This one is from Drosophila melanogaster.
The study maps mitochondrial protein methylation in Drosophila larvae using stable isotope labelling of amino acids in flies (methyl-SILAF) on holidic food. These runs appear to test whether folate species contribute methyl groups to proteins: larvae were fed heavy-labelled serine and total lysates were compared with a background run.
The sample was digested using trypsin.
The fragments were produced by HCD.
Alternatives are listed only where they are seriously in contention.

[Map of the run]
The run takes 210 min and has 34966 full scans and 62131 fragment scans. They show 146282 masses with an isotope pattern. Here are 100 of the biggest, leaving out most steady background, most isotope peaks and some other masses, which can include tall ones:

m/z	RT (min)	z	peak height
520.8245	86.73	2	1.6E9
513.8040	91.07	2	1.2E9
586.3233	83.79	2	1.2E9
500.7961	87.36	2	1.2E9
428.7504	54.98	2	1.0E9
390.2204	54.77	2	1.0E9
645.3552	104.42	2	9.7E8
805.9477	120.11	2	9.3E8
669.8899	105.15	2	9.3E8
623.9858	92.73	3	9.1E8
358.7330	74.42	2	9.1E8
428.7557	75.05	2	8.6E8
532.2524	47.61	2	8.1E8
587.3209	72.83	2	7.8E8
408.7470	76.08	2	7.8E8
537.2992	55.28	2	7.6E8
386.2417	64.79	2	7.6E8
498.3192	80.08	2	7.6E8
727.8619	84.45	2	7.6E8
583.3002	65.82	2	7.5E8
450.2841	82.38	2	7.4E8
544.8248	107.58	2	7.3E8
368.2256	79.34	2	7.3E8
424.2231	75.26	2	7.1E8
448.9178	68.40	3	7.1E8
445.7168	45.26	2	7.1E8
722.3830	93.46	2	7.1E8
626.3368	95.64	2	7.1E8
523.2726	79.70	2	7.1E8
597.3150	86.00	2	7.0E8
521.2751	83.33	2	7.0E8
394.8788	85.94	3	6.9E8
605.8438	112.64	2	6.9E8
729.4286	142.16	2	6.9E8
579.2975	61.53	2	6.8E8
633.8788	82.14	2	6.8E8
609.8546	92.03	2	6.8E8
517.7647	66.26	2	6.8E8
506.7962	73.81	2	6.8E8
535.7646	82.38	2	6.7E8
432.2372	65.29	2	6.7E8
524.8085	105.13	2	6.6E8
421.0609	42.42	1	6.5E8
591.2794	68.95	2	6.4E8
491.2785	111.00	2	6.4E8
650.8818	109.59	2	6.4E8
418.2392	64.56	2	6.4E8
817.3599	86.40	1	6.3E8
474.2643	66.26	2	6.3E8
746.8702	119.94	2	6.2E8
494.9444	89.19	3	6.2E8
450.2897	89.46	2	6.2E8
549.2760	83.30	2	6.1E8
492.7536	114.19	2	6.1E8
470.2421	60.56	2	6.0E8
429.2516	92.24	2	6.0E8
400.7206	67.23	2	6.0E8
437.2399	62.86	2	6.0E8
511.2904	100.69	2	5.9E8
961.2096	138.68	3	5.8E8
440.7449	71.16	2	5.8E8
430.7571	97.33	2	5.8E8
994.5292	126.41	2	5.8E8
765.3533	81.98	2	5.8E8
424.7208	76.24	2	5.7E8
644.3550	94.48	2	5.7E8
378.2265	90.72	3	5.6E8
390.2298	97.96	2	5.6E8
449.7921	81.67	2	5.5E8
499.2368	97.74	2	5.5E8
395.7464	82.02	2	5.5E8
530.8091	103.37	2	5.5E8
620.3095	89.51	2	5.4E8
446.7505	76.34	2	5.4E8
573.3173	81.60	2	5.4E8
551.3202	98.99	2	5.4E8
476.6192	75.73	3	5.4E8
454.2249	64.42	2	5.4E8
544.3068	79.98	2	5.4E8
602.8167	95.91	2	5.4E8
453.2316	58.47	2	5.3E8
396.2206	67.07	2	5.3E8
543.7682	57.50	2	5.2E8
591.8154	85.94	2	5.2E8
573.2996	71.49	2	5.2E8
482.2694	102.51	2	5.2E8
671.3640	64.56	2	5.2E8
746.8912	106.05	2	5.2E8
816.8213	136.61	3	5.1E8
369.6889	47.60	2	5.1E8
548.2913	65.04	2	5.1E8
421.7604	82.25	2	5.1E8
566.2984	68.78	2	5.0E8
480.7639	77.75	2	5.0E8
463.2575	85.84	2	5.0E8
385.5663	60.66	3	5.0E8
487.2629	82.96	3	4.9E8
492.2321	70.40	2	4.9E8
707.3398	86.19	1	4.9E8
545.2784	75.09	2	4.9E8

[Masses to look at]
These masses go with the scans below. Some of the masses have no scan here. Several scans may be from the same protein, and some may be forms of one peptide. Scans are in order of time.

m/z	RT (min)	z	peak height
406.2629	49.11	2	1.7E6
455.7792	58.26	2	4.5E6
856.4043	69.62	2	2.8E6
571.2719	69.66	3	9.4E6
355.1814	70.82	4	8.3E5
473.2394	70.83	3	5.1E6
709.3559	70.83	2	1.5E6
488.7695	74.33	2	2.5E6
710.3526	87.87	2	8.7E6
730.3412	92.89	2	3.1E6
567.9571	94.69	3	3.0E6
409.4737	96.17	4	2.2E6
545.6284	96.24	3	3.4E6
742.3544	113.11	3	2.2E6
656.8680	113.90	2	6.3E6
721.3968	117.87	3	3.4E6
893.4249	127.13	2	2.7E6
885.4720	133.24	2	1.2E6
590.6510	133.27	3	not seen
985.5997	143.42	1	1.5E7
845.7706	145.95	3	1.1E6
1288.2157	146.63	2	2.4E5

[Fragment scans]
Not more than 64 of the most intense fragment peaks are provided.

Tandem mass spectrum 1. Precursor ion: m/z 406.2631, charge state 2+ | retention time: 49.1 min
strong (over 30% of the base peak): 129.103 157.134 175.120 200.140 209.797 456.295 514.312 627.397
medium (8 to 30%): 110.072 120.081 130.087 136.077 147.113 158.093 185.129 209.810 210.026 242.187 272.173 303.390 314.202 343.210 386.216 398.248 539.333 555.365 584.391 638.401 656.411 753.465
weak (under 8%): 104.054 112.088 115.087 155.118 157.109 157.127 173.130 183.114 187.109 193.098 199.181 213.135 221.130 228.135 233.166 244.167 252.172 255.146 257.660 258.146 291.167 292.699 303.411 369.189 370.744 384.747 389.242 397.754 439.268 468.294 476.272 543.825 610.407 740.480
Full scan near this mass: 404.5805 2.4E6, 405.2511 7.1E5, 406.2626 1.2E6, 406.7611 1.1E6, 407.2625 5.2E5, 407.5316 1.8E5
What each peak is:
175.120	y1 +R
272.173	y2 +P
386.216	y3 +N
514.312	y4 +K
257.660	y4^2+
627.397	y5 +L
314.202	y5^2+
740.480	y6 +L
370.744	y6^2+
185.129	b2 +AL
157.109	y1-H2O
158.093	y1-NH3
255.146	y2-NH3
369.189	y3-NH3
157.134	a2
112.088	imm R-NH3
Top candidate: ALLKNPR
Conf.: fairly high
Source protein: Mitochondrial potassium channel ATP-binding subunit (Dmel\CG1824, Q9VYL5)
Another precursor seems to contribute: RTPLAVR [z=2] - b4 468.294, b5 539.333, y5 555.365, b6 638.401, y6 656.411

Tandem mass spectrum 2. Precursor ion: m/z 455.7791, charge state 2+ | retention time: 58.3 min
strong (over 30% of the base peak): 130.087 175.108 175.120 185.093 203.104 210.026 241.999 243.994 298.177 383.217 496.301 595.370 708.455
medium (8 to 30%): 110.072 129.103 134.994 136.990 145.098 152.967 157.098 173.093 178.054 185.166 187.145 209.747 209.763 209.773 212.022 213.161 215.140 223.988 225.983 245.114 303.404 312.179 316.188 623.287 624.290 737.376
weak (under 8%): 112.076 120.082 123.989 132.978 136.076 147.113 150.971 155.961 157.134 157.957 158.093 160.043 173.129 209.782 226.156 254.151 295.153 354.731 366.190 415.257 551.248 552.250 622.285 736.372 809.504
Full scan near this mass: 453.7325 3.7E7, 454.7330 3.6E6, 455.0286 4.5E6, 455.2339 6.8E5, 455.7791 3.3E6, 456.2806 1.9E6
What each peak is:
175.120	y1 +R
312.179	y2 +H
383.217	y3 +A
496.301	y4 +I
595.370	y5 +V
708.455	y6 +L
354.731	y6^2+
809.504	y7 +T
203.104	b2 +TT
316.188	b3 +L
415.257	b4 +V
158.093	y1-NH3
295.153	y2-NH3
366.190	y3-NH3
185.093	b2-H2O
298.177	b3-H2O
175.108	a2
185.166	int LV-CO
187.145	int TL-CO
213.161	int LV
215.140	int TL
110.072	imm H
Top candidate: TTLVIAHR
Conf.: high
Source protein: Mitochondrial potassium channel ATP-binding subunit (Dmel\CG1824, Q9VYL5)

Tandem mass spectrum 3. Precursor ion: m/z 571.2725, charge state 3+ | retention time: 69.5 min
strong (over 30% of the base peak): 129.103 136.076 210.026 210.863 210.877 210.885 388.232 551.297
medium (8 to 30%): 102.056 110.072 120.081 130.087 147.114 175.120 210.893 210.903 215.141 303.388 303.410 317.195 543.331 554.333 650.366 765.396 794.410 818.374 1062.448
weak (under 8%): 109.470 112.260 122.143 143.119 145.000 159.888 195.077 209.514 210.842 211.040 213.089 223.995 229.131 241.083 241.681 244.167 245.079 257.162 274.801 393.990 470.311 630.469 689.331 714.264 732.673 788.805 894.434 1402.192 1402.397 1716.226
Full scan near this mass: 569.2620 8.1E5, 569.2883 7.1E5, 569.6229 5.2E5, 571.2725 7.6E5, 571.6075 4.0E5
What each peak is:
175.120	y1 +R
317.195	y3 +AA
388.232	y4 +A
551.297	y5 +Y
650.366	y6 +V
765.396	y7 +D
894.434	y8 +E
689.331	b7
818.374	b8 +E
1062.448	b10 +ED
229.131	y2-NH3
102.056	imm E
136.076	imm Y
Top candidate: YGKPDAGEEDVYAAAR
Conf.: high
Source protein: Mitochondrial potassium channel ATP-binding subunit (Dmel\CG1824, Q9VYL5)

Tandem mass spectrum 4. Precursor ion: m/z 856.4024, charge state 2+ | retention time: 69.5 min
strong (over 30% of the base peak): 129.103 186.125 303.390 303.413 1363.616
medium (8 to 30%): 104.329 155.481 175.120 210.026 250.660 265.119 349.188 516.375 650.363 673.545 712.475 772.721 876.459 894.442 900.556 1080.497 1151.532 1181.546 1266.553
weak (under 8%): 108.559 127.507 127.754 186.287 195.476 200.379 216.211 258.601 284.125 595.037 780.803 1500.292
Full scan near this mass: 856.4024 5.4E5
Same neutral mass as scan 3, at another charge and at about the same time. The peaks in common include scan 3's y1, y6 and y8.
What each peak is:
175.120	y1 +R
650.363	y6
894.442	y8 +ED
1080.497	y10 +GE
1151.532	y11 +A
1266.553	y12 +D
1363.616	y13 +P
349.188	b3 +YGK
284.125	int PDA
Top candidate: YGKPDAGEEDVYAAAR
Conf.: fairly high
Source protein: Mitochondrial potassium channel ATP-binding subunit (Dmel\CG1824, Q9VYL5)

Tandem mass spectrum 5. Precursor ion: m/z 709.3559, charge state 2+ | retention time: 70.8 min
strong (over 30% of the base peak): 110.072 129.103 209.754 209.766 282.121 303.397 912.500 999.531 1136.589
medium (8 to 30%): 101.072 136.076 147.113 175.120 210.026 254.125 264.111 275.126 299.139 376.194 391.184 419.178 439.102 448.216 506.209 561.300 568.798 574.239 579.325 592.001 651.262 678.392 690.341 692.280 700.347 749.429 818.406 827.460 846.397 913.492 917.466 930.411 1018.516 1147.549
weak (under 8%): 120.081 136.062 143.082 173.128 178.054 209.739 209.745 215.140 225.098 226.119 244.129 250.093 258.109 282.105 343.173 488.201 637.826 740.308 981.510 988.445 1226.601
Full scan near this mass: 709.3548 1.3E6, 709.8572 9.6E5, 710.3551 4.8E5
What each peak is:
175.120	y1 +R
579.325	y5
678.392	y6 +V
749.429	y7 +A
912.500	y8 +Y
999.531	y9 +S
1136.589	y10 +H
568.798	y10^2+
282.121	b3 +SGH
419.178	b4 +H
506.209	b5 +S
740.308	b7 +YA
981.510	y9-H2O
264.111	b3-H2O
488.201	b5-H2O
651.262	b6-H2O
254.125	a3
391.184	a4
700.347	p-H2O^2+
225.098	int HS
275.126	int HH
110.072	imm H
120.081	imm F
136.076	imm Y
Top candidate: SGHHSYAVAFVSR
Conf.: high
Source protein: Alpha-galactosidase (CT24026, Q7K127)

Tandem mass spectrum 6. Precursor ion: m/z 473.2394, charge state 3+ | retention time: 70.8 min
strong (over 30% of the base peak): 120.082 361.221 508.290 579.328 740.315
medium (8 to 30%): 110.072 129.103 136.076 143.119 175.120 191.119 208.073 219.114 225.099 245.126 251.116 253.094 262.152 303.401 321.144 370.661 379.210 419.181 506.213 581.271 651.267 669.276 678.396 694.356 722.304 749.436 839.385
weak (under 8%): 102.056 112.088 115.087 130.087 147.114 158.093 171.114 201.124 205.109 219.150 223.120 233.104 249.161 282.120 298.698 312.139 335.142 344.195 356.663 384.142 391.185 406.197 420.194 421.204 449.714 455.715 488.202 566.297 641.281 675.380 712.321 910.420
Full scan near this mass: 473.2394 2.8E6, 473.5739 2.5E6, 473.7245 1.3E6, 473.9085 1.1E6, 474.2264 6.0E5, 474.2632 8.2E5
Same neutral mass as scan 5, in a different charge state and at about the same time. The peaks in common include scan 5's b3, b4, b5, b7, y1, y5, y6 and y7.
What each peak is:
175.120	y1 +R
262.152	y2 +S
361.221	y3 +V
508.290	y4 +F
579.328	y5 +A
678.396	y6 +V
749.436	y7 +A
282.120	b3 +SGH
419.181	b4 +H
506.213	b5 +S
669.276	b6 +Y
335.142	b6^2+
740.315	b7 +A
370.661	b7^2+
839.385	b8 +V
420.194	b8^2+
910.420	b9 +A
455.715	b9^2+
158.093	y1-NH3
245.126	y2-NH3
344.195	y3-NH3
488.202	b5-H2O
651.267	b6-H2O
722.304	b7-H2O
391.185	a4
641.281	a6
712.321	a7
143.119	int AV-CO
171.114	int AV
191.119	int AF-CO
219.114	int AF
225.099	int HS
110.072	imm H
112.088	imm R-NH3
120.082	imm F
136.076	imm Y
Top candidate: SGHHSYAVAFVSR
Conf.: high
Source protein: Alpha-galactosidase (CT24026, Q7K127)

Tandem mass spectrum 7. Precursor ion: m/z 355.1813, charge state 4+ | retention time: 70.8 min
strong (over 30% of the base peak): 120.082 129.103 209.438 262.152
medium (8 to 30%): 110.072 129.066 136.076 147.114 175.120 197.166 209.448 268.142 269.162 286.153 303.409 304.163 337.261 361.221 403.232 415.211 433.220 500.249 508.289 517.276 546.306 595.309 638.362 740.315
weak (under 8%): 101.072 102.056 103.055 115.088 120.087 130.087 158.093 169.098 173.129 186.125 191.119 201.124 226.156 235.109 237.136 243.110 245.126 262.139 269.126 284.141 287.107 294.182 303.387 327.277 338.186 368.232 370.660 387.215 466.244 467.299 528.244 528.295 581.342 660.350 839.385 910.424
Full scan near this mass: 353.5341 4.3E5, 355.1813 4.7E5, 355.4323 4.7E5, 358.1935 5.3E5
The same neutral mass as scan 6, in a different charge state and at about the same time. The peaks in common include scan 6's b7, b7^2+, b8, b9, y1, y2, y3 and y4.
What each peak is:
175.120	y1 +R
262.152	y2 +S
361.221	y3 +V
508.289	y4 +F
740.315	b7
370.660	b7^2+
839.385	b8 +V
910.424	b9 +A
158.093	y1-NH3
245.126	y2-NH3
110.072	imm H
120.082	imm F
136.076	imm Y
Top candidate: SGHHSYAVAFVSR
Conf.: high
Source protein: Alpha-galactosidase (CT24026, Q7K127)

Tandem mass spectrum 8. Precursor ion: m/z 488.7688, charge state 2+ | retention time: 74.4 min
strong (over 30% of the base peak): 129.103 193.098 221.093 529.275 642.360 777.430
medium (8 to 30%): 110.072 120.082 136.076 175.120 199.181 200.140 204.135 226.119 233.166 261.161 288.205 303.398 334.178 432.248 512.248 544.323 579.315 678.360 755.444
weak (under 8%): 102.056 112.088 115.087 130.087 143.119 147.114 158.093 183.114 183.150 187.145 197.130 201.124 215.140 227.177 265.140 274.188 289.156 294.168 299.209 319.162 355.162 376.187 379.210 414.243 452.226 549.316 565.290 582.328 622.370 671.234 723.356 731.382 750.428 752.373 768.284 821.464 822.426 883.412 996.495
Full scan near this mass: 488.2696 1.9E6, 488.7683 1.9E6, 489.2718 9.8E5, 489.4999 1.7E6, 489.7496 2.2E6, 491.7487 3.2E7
What each peak is:
175.120	y1 +R
529.275	y4 +PQE
265.140	y4^2+
642.360	y5 +I
755.444	y6 +I
221.093	b2 +GY
334.178	b3 +I
158.093	y1-NH3
512.248	y4-NH3
193.098	a2
199.181	int II-CO
226.119	int PQ
227.177	int II
355.162	int PQE
102.056	imm E
112.088	imm R-NH3
136.076	imm Y
Top candidate: GYIIPQER picked at isotope +1
Conf.: high
Source protein: Mitochondrial potassium channel ATP-binding subunit (Dmel\CG1824, Q9VYL5)

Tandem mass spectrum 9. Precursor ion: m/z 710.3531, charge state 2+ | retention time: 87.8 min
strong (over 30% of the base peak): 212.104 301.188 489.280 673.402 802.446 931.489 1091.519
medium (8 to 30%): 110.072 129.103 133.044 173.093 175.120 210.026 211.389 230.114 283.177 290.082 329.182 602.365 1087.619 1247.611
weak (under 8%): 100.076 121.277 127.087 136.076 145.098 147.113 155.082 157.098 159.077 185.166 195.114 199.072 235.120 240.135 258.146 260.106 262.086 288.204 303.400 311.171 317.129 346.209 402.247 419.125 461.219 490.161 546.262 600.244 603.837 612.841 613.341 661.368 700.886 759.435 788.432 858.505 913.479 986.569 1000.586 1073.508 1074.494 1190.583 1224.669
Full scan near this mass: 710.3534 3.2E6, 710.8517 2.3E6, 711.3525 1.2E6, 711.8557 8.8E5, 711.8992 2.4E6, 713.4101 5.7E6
What each peak is:
175.120	y1 +R
288.204	y2 +I
402.247	y3 +N
489.280	y4 +S
602.365	y5 +L
673.402	y6 +A
802.446	y7 +E
931.489	y8 +E
1091.519	y9 +C[Carbamidomethyl]
546.262	y9^2+
1190.583	y10 +V
1247.611	y11 +G
173.093	b2 +AT
230.114	b3 +G
329.182	b4 +V
913.479	y8-H2O
1073.508	y9-H2O
1074.494	y9-NH3
155.082	b2-H2O
212.104	b3-H2O
311.171	b4-H2O
600.244	b6-H2O
145.098	a2
301.188	a4
129.103	int GV-CO
157.098	int GV
159.077	int TG
240.135	int TGV-H2O
258.146	int TGV
260.106	int VC[Carbamidomethyl]
262.086	int C[Carbamidomethyl]E-CO
290.082	int C[Carbamidomethyl]E
317.129	int GVC[Carbamidomethyl]
419.125	int C[Carbamidomethyl]EE
490.161	int C[Carbamidomethyl]EEA
133.044	imm C(cam)
Top candidate: ATGVC[Carbamidomethyl]EEALSNIR
Conf.: high
Source protein: Mitochondrial potassium channel ATP-binding subunit (Dmel\CG1824, Q9VYL5)

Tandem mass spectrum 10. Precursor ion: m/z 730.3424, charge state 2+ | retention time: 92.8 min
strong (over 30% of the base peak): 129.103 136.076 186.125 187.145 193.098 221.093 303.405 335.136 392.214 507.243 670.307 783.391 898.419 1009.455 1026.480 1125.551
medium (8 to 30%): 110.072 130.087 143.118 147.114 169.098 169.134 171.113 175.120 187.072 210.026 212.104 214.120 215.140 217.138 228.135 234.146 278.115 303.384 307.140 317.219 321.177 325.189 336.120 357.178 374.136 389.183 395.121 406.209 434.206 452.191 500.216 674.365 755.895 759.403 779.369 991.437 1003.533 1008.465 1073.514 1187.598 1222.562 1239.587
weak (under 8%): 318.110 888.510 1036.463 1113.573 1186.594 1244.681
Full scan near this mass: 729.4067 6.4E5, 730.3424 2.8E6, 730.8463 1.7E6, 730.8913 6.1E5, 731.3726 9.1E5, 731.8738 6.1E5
What each peak is:
147.114	y1 +K
234.146	y2 +S
321.177	y3 +S
392.214	y4 +A
507.243	y5 +D
670.307	y6 +Y
783.391	y7 +L
898.419	y8 +D
1026.480	y9 +Q
1125.551	y10 +V
1239.587	y11 +N
221.093	b2 +GY
335.136	b3 +N
434.206	b4 +V
129.103	y1-H2O
130.087	y1-NH3
1008.465	y9-H2O
1009.455	y9-NH3
1222.562	y11-NH3
318.110	b3-NH3
193.098	a2
307.140	a3
406.209	a4
186.125	int NV-CO
187.072	int DA
214.120	int NV
228.135	int VQ
278.115	int YN
357.178	int QDL
136.076	imm Y
Top candidate: GYNVQDLYDASSK
Conf.: high
Source protein: Alpha-galactosidase (CT24026, Q7K127)

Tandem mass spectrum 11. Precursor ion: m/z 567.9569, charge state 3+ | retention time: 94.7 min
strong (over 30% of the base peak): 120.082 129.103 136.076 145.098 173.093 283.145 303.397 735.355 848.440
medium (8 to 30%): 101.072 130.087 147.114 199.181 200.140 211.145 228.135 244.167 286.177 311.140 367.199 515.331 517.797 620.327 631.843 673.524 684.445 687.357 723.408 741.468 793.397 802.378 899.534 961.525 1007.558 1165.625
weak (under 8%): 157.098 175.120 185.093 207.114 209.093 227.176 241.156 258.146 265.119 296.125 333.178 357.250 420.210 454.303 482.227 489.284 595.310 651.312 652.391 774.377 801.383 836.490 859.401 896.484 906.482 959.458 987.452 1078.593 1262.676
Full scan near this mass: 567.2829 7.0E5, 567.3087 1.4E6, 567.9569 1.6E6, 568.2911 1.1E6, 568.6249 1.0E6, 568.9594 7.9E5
What each peak is:
147.114	y1 +K
367.199	y3 +GY
482.227	y4 +D
595.310	y5 +L
723.408	y6 +K
836.490	y7 +I
1007.558	y9 +GN
1078.593	y10 +A
1165.625	y11 +S
1262.676	y12 +P
631.843	y12^2+
311.140	b2 +FY
129.103	y1-H2O
130.087	y1-NH3
687.357	y13-H2O^2+
283.145	a2
157.098	int PS-CO
185.093	int PS
200.140	int NI-CO
228.135	int NI
120.082	imm F
136.076	imm Y
Top candidate: FYEPSAGNIKLDGYK
Conf.: high
Source protein: Mitochondrial potassium channel ATP-binding subunit (Dmel\CG1824, Q9VYL5)

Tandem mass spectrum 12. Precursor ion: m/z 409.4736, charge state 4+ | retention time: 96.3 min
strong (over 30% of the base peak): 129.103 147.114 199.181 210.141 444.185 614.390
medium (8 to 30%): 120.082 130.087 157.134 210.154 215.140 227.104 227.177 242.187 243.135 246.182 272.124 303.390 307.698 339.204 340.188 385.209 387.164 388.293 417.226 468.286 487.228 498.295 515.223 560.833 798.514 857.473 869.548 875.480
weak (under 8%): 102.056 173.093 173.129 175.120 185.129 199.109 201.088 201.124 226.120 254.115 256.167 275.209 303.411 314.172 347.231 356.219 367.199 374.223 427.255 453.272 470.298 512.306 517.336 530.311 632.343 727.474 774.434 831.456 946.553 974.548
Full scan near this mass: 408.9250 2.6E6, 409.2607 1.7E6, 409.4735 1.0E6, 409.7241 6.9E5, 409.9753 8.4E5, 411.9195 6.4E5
What each peak is:
147.114	y1 +K
246.182	y2 +V
347.231	y3 +T
512.306	y8^2+
560.833	y9^2+ +P
374.223	y9^3+
387.164	b3 +RDD
444.185	b4 +G
515.223	b5 +A
129.103	y1-H2O
130.087	y1-NH3
487.228	a5
226.120	int GAP
417.226	int PYR
530.311	int PYRI
774.434	int PYRIPF
120.082	imm F
Top candidate: RDDGAPYRIPFTVK
Conf.: high
Source protein: Alpha-galactosidase (CT24026, Q7K127)
Another precursor seems to contribute: LLEAAIPELKK [z=3] - b2 227.177, y2 275.209, b3 356.219, y3 388.293, b4 427.255, b5 498.295, y4 517.336, y5 614.390, y6 727.474, y7 798.514, y8 869.548

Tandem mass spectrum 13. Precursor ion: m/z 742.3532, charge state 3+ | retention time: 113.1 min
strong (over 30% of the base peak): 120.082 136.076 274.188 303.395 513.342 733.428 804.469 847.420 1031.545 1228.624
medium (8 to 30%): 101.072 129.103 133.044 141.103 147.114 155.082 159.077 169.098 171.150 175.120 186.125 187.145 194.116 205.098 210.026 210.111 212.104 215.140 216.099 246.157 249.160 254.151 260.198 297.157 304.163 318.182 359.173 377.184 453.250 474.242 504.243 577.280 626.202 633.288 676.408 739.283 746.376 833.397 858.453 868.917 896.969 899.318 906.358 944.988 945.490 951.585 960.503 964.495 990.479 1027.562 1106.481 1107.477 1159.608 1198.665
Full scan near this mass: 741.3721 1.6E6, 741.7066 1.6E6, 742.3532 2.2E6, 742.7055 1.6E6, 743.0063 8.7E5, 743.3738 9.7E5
What each peak is:
147.114	y1 +K
260.198	y2 +I
513.342	y5 +PGV
676.408	y6 +Y
733.428	y7 +G
804.469	y8 +A
964.495	y9 +C[Carbamidomethyl]
205.098	b2 +FG
318.182	b3 +L
129.103	y1-H2O
474.242	y9-NH3^2+
254.151	int PGV
101.072	imm Q
120.082	imm F
133.044	imm C(cam)
136.076	imm Y
Top candidate: FGLYQDYGTNTC[Carbamidomethyl]AGYPGVIK picked at isotope +1
Conf.: medium
Also possible: FGLYQDYGTN[Deamidated]TC[Carbamidomethyl]AGYPGVIK [very low]
The 1 Da shift has two readings: isotope or deamidation.
Source protein: Alpha-galactosidase (CT24026, Q7K127)

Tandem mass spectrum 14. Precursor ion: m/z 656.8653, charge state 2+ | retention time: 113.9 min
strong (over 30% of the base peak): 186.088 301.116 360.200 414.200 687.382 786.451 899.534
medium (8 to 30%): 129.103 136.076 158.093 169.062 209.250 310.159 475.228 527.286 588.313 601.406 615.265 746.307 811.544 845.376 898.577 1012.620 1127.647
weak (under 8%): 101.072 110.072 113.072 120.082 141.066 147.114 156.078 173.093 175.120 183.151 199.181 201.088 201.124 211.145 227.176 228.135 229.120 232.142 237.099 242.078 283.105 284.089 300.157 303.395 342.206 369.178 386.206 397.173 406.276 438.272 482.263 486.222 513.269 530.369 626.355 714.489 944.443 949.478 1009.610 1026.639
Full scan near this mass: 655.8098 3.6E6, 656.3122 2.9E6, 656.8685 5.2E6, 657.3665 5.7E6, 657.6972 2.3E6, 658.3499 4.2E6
What each peak is:
175.120	y1 +R
232.142	y2 +G
360.200	y3 +Q
475.228	y4 +D
588.313	y5 +L
687.382	y6 +V
786.451	y7 +V
899.534	y8 +I
1012.620	y9 +L
1127.647	y10 +D
186.088	b2 +NA
301.116	b3 +D
414.200	b4 +L
527.286	b5 +I
626.355	b6 +V
169.062	b2-NH3
283.105	b3-H2O
284.089	b3-NH3
397.173	b4-NH3
158.093	a2
386.206	a4
199.181	int LI-CO
201.124	int DL-CO
227.176	int LI
229.120	int DL
300.157	int ADL
342.206	int DLI
101.072	imm Q
Top candidate: NADLIVVLDQGR
Conf.: high
Source protein: Mitochondrial potassium channel ATP-binding subunit (Dmel\CG1824, Q9VYL5)

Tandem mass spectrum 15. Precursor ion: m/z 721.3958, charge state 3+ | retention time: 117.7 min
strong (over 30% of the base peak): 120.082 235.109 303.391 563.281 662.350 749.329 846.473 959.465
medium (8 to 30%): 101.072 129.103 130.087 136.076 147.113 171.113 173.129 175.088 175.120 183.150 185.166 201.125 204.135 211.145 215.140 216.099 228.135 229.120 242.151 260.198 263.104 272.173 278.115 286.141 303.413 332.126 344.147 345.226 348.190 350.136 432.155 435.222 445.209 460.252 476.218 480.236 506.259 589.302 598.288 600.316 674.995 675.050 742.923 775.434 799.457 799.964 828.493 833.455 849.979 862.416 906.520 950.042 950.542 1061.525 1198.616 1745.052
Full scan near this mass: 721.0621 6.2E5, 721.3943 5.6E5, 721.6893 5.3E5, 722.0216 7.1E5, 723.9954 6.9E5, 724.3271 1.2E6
What each peak is:
147.113	y1 +K
204.135	y2 +G
348.190	y4 +GS
435.222	y5 +S
506.259	y6 +A
563.281	y7 +G
662.350	y8 +V
775.434	y9 +L
846.473	y10 +A
742.923	y16^2+
799.457	y17^2+ +L
849.979	y18^2+ +T
906.520	y19^2+ +L
950.042	y20^2+ +S
263.104	b2 +DF
350.136	b3 +S
833.455	b7
129.103	y1-H2O
130.087	y1-NH3
332.126	b3-H2O
445.209	b4-H2O
235.109	a2
171.113	int VA
173.129	int SL-CO
201.125	int SL
215.140	int LT
216.099	int GAS
228.135	int VGA
101.072	imm Q
120.082	imm F
799.964	y17^2+ isotope
950.542	y20^2+ isotope
Top candidate: DFSLTLRPGQTVALVGASGSGK picked at isotope +1
Conf.: high
Source protein: Mitochondrial potassium channel ATP-binding subunit (Dmel\CG1824, Q9VYL5)

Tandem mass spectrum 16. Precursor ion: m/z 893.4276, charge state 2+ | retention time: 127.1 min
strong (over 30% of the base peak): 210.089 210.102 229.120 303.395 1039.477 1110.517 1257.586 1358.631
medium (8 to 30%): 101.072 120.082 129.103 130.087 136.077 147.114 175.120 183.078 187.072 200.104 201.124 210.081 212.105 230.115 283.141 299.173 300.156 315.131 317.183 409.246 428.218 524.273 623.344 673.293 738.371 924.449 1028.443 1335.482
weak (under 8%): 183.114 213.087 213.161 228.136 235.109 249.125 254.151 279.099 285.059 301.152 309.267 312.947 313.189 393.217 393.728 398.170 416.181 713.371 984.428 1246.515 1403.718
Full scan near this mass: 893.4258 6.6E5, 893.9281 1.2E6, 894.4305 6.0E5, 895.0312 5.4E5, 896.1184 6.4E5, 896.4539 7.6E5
What each peak is:
147.114	y1 +K
409.246	y3 +YV
524.273	y4 +D
623.344	y5 +V
738.371	y6 +D
924.449	y7 +W
1039.477	y8 +D
1110.517	y9 +A
1257.586	y10 +F
1358.631	y11 +T
229.120	b2 +LD
300.156	b3 +A
428.218	b4 +Q
129.103	y1-H2O
130.087	y1-NH3
201.124	a2
187.072	int DA
200.104	int AQ
212.105	int QT-H2O
230.115	int QT
249.125	int TF
279.099	int DY
283.141	int AQT-H2O
301.152	int AQT
315.131	int DAQ
416.181	int DAQT
101.072	imm Q
120.082	imm F
136.077	imm Y
Top candidate: LDAQTFADWDVDYVK
Conf.: high
Source protein: Alpha-galactosidase (CT24026, Q7K127)

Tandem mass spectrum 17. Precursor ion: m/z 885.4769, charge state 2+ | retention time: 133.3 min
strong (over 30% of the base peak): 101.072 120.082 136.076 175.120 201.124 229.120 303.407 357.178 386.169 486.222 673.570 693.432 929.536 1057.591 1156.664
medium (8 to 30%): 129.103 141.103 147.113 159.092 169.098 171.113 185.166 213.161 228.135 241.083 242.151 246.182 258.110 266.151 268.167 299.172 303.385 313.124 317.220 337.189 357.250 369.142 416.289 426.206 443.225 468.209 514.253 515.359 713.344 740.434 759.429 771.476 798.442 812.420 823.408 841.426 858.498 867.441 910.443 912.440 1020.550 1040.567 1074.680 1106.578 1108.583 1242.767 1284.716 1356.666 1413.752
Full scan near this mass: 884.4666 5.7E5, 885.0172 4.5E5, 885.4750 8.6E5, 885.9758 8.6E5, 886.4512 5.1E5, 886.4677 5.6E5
What each peak is:
147.113	y1 +K
246.182	y2 +V
317.220	y3 +A
416.289	y4 +V
515.359	y5 +V
759.429	y7 +ED
858.498	y8 +V
929.536	y9 +A
1057.591	y10 +Q
1156.664	y11 +V
1284.716	y12 +Q
229.120	b2 +DI
357.178	b3 +Q
486.222	b4 +E
713.344	b6 +QV
912.440	b8 +QA
129.103	y1-H2O
1040.567	y10-NH3
468.209	b4-H2O
201.124	a2
299.172	int VQA
386.169	int QEQ
101.072	imm Q
Top candidate: DIQEQVQAVEDVVAVK
Conf.: fairly high
Source protein: Mitochondrial potassium channel ATP-binding subunit (Dmel\CG1824, Q9VYL5)

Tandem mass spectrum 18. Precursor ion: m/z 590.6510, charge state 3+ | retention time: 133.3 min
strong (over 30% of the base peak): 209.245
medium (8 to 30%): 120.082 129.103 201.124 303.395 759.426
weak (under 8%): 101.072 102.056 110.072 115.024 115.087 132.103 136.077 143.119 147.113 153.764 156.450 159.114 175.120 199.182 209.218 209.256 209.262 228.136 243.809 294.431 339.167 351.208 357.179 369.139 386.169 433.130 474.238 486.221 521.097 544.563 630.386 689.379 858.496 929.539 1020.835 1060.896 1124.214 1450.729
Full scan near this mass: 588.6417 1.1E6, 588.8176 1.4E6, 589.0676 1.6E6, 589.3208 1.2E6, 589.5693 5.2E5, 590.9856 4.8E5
The same neutral mass as scan 17, at another charge and at about the same time. Shared peaks include that scan's b3, b4, y1, y7, y8 and y9.
What each peak is:
147.113	y1 +K
159.114	y3^2+ +AV
630.386	y6 +DVV
759.426	y7 +E
858.496	y8 +V
929.539	y9 +A
357.179	b3 +DIQ
486.221	b4 +E
129.103	y1-H2O
339.167	b3-H2O
201.124	a2
386.169	int QEQ
101.072	imm Q
102.056	imm E
Top candidate: DIQEQVQAVEDVVAVK
Conf.: high
Source protein: Mitochondrial potassium channel ATP-binding subunit (Dmel\CG1824, Q9VYL5)

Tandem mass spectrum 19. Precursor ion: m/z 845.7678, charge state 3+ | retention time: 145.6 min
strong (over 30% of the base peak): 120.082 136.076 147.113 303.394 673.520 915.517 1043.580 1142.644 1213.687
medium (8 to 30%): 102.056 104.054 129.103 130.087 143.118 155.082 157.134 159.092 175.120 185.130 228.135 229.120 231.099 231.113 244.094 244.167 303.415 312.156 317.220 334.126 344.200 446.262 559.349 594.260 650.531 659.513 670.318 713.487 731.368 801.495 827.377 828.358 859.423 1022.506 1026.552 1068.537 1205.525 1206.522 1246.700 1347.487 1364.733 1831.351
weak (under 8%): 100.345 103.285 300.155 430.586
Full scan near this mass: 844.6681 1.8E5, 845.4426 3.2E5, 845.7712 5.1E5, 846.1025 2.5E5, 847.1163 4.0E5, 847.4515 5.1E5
What each peak is: no assignments
Top candidate: unidentified

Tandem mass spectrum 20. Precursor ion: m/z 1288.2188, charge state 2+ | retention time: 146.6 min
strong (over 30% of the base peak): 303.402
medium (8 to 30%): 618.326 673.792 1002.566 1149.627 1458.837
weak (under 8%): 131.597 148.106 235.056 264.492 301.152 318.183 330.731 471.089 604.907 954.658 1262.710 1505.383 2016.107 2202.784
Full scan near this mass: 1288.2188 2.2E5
What each peak is:
1002.566	y9
1149.627	y10 +F
1262.710	y11 +L
1458.837	y13 +PV
301.152	b3 +SNV
618.326	b6 +LGF
318.183	int LGF
Top candidate: SNVLGFIEQQPVLFGTSILENIR picked at isotope +1
Conf.: fairly high
Source protein: Mitochondrial potassium channel ATP-binding subunit (Dmel\CG1824, Q9VYL5)

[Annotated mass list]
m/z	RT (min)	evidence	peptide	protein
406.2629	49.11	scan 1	ALLKNPR	Mitochondrial potassium channel ATP-binding subunit (Q9VYL5)
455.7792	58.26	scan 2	TTLVIAHR	Mitochondrial potassium channel ATP-binding subunit (Q9VYL5)
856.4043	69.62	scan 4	YGKPDAGEEDVYAAAR	Mitochondrial potassium channel ATP-binding subunit (Q9VYL5)
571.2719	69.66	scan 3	YGKPDAGEEDVYAAAR	Mitochondrial potassium channel ATP-binding subunit (Q9VYL5)
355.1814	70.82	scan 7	SGHHSYAVAFVSR	Alpha-galactosidase (Q7K127)
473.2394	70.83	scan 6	SGHHSYAVAFVSR	Alpha-galactosidase (Q7K127)
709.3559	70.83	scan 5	SGHHSYAVAFVSR	Alpha-galactosidase (Q7K127)
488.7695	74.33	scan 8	GYIIPQER picked at isotope +1	Mitochondrial potassium channel ATP-binding subunit (Q9VYL5)
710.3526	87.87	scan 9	ATGVC[Carbamidomethyl]EEALSNIR	Mitochondrial potassium channel ATP-binding subunit (Q9VYL5)
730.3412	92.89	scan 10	GYNVQDLYDASSK	Alpha-galactosidase (Q7K127)
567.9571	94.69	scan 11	FYEPSAGNIKLDGYK	Mitochondrial potassium channel ATP-binding subunit (Q9VYL5)
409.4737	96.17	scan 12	RDDGAPYRIPFTVK	Alpha-galactosidase (Q7K127)
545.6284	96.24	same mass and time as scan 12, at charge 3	RDDGAPYRIPFTVK	Alpha-galactosidase (Q7K127)
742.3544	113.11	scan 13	FGLYQDYGTNTC[Carbamidomethyl]AGYPGVIK picked at isotope +1 (uncertain)	Alpha-galactosidase (Q7K127)
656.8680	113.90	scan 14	NADLIVVLDQGR	Mitochondrial potassium channel ATP-binding subunit (Q9VYL5)
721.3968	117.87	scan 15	DFSLTLRPGQTVALVGASGSGK picked at isotope +1	Mitochondrial potassium channel ATP-binding subunit (Q9VYL5)
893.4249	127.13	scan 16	LDAQTFADWDVDYVK	Alpha-galactosidase (Q7K127)
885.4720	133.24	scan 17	DIQEQVQAVEDVVAVK	Mitochondrial potassium channel ATP-binding subunit (Q9VYL5)
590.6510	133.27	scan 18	DIQEQVQAVEDVVAVK	Mitochondrial potassium channel ATP-binding subunit (Q9VYL5)
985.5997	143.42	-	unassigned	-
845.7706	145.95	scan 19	unassigned	-
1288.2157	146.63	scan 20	SNVLGFIEQQPVLFGTSILENIR picked at isotope +1	Mitochondrial potassium channel ATP-binding subunit (Q9VYL5)

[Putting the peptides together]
- Scans 1, 2, 3, 4, 8, 9, 11, 14, 15, 17, 18 and 20: 10 peptides of Mitochondrial potassium channel ATP-binding subunit (Dmel\CG1824, Q9VYL5). These scans cover residues 320-332, 450-457, 482-503, 513-527, 538-576, 615-621, 652-659, 665-676 and 704-719 of its 761 residues.
- Scans 5, 6, 7, 10, 12, 13 and 16: 5 peptides of Alpha-galactosidase (CT24026, Q7K127). These scans cover residues 124-143, 147-161, 343-369 and 378-390 of its 417 residues.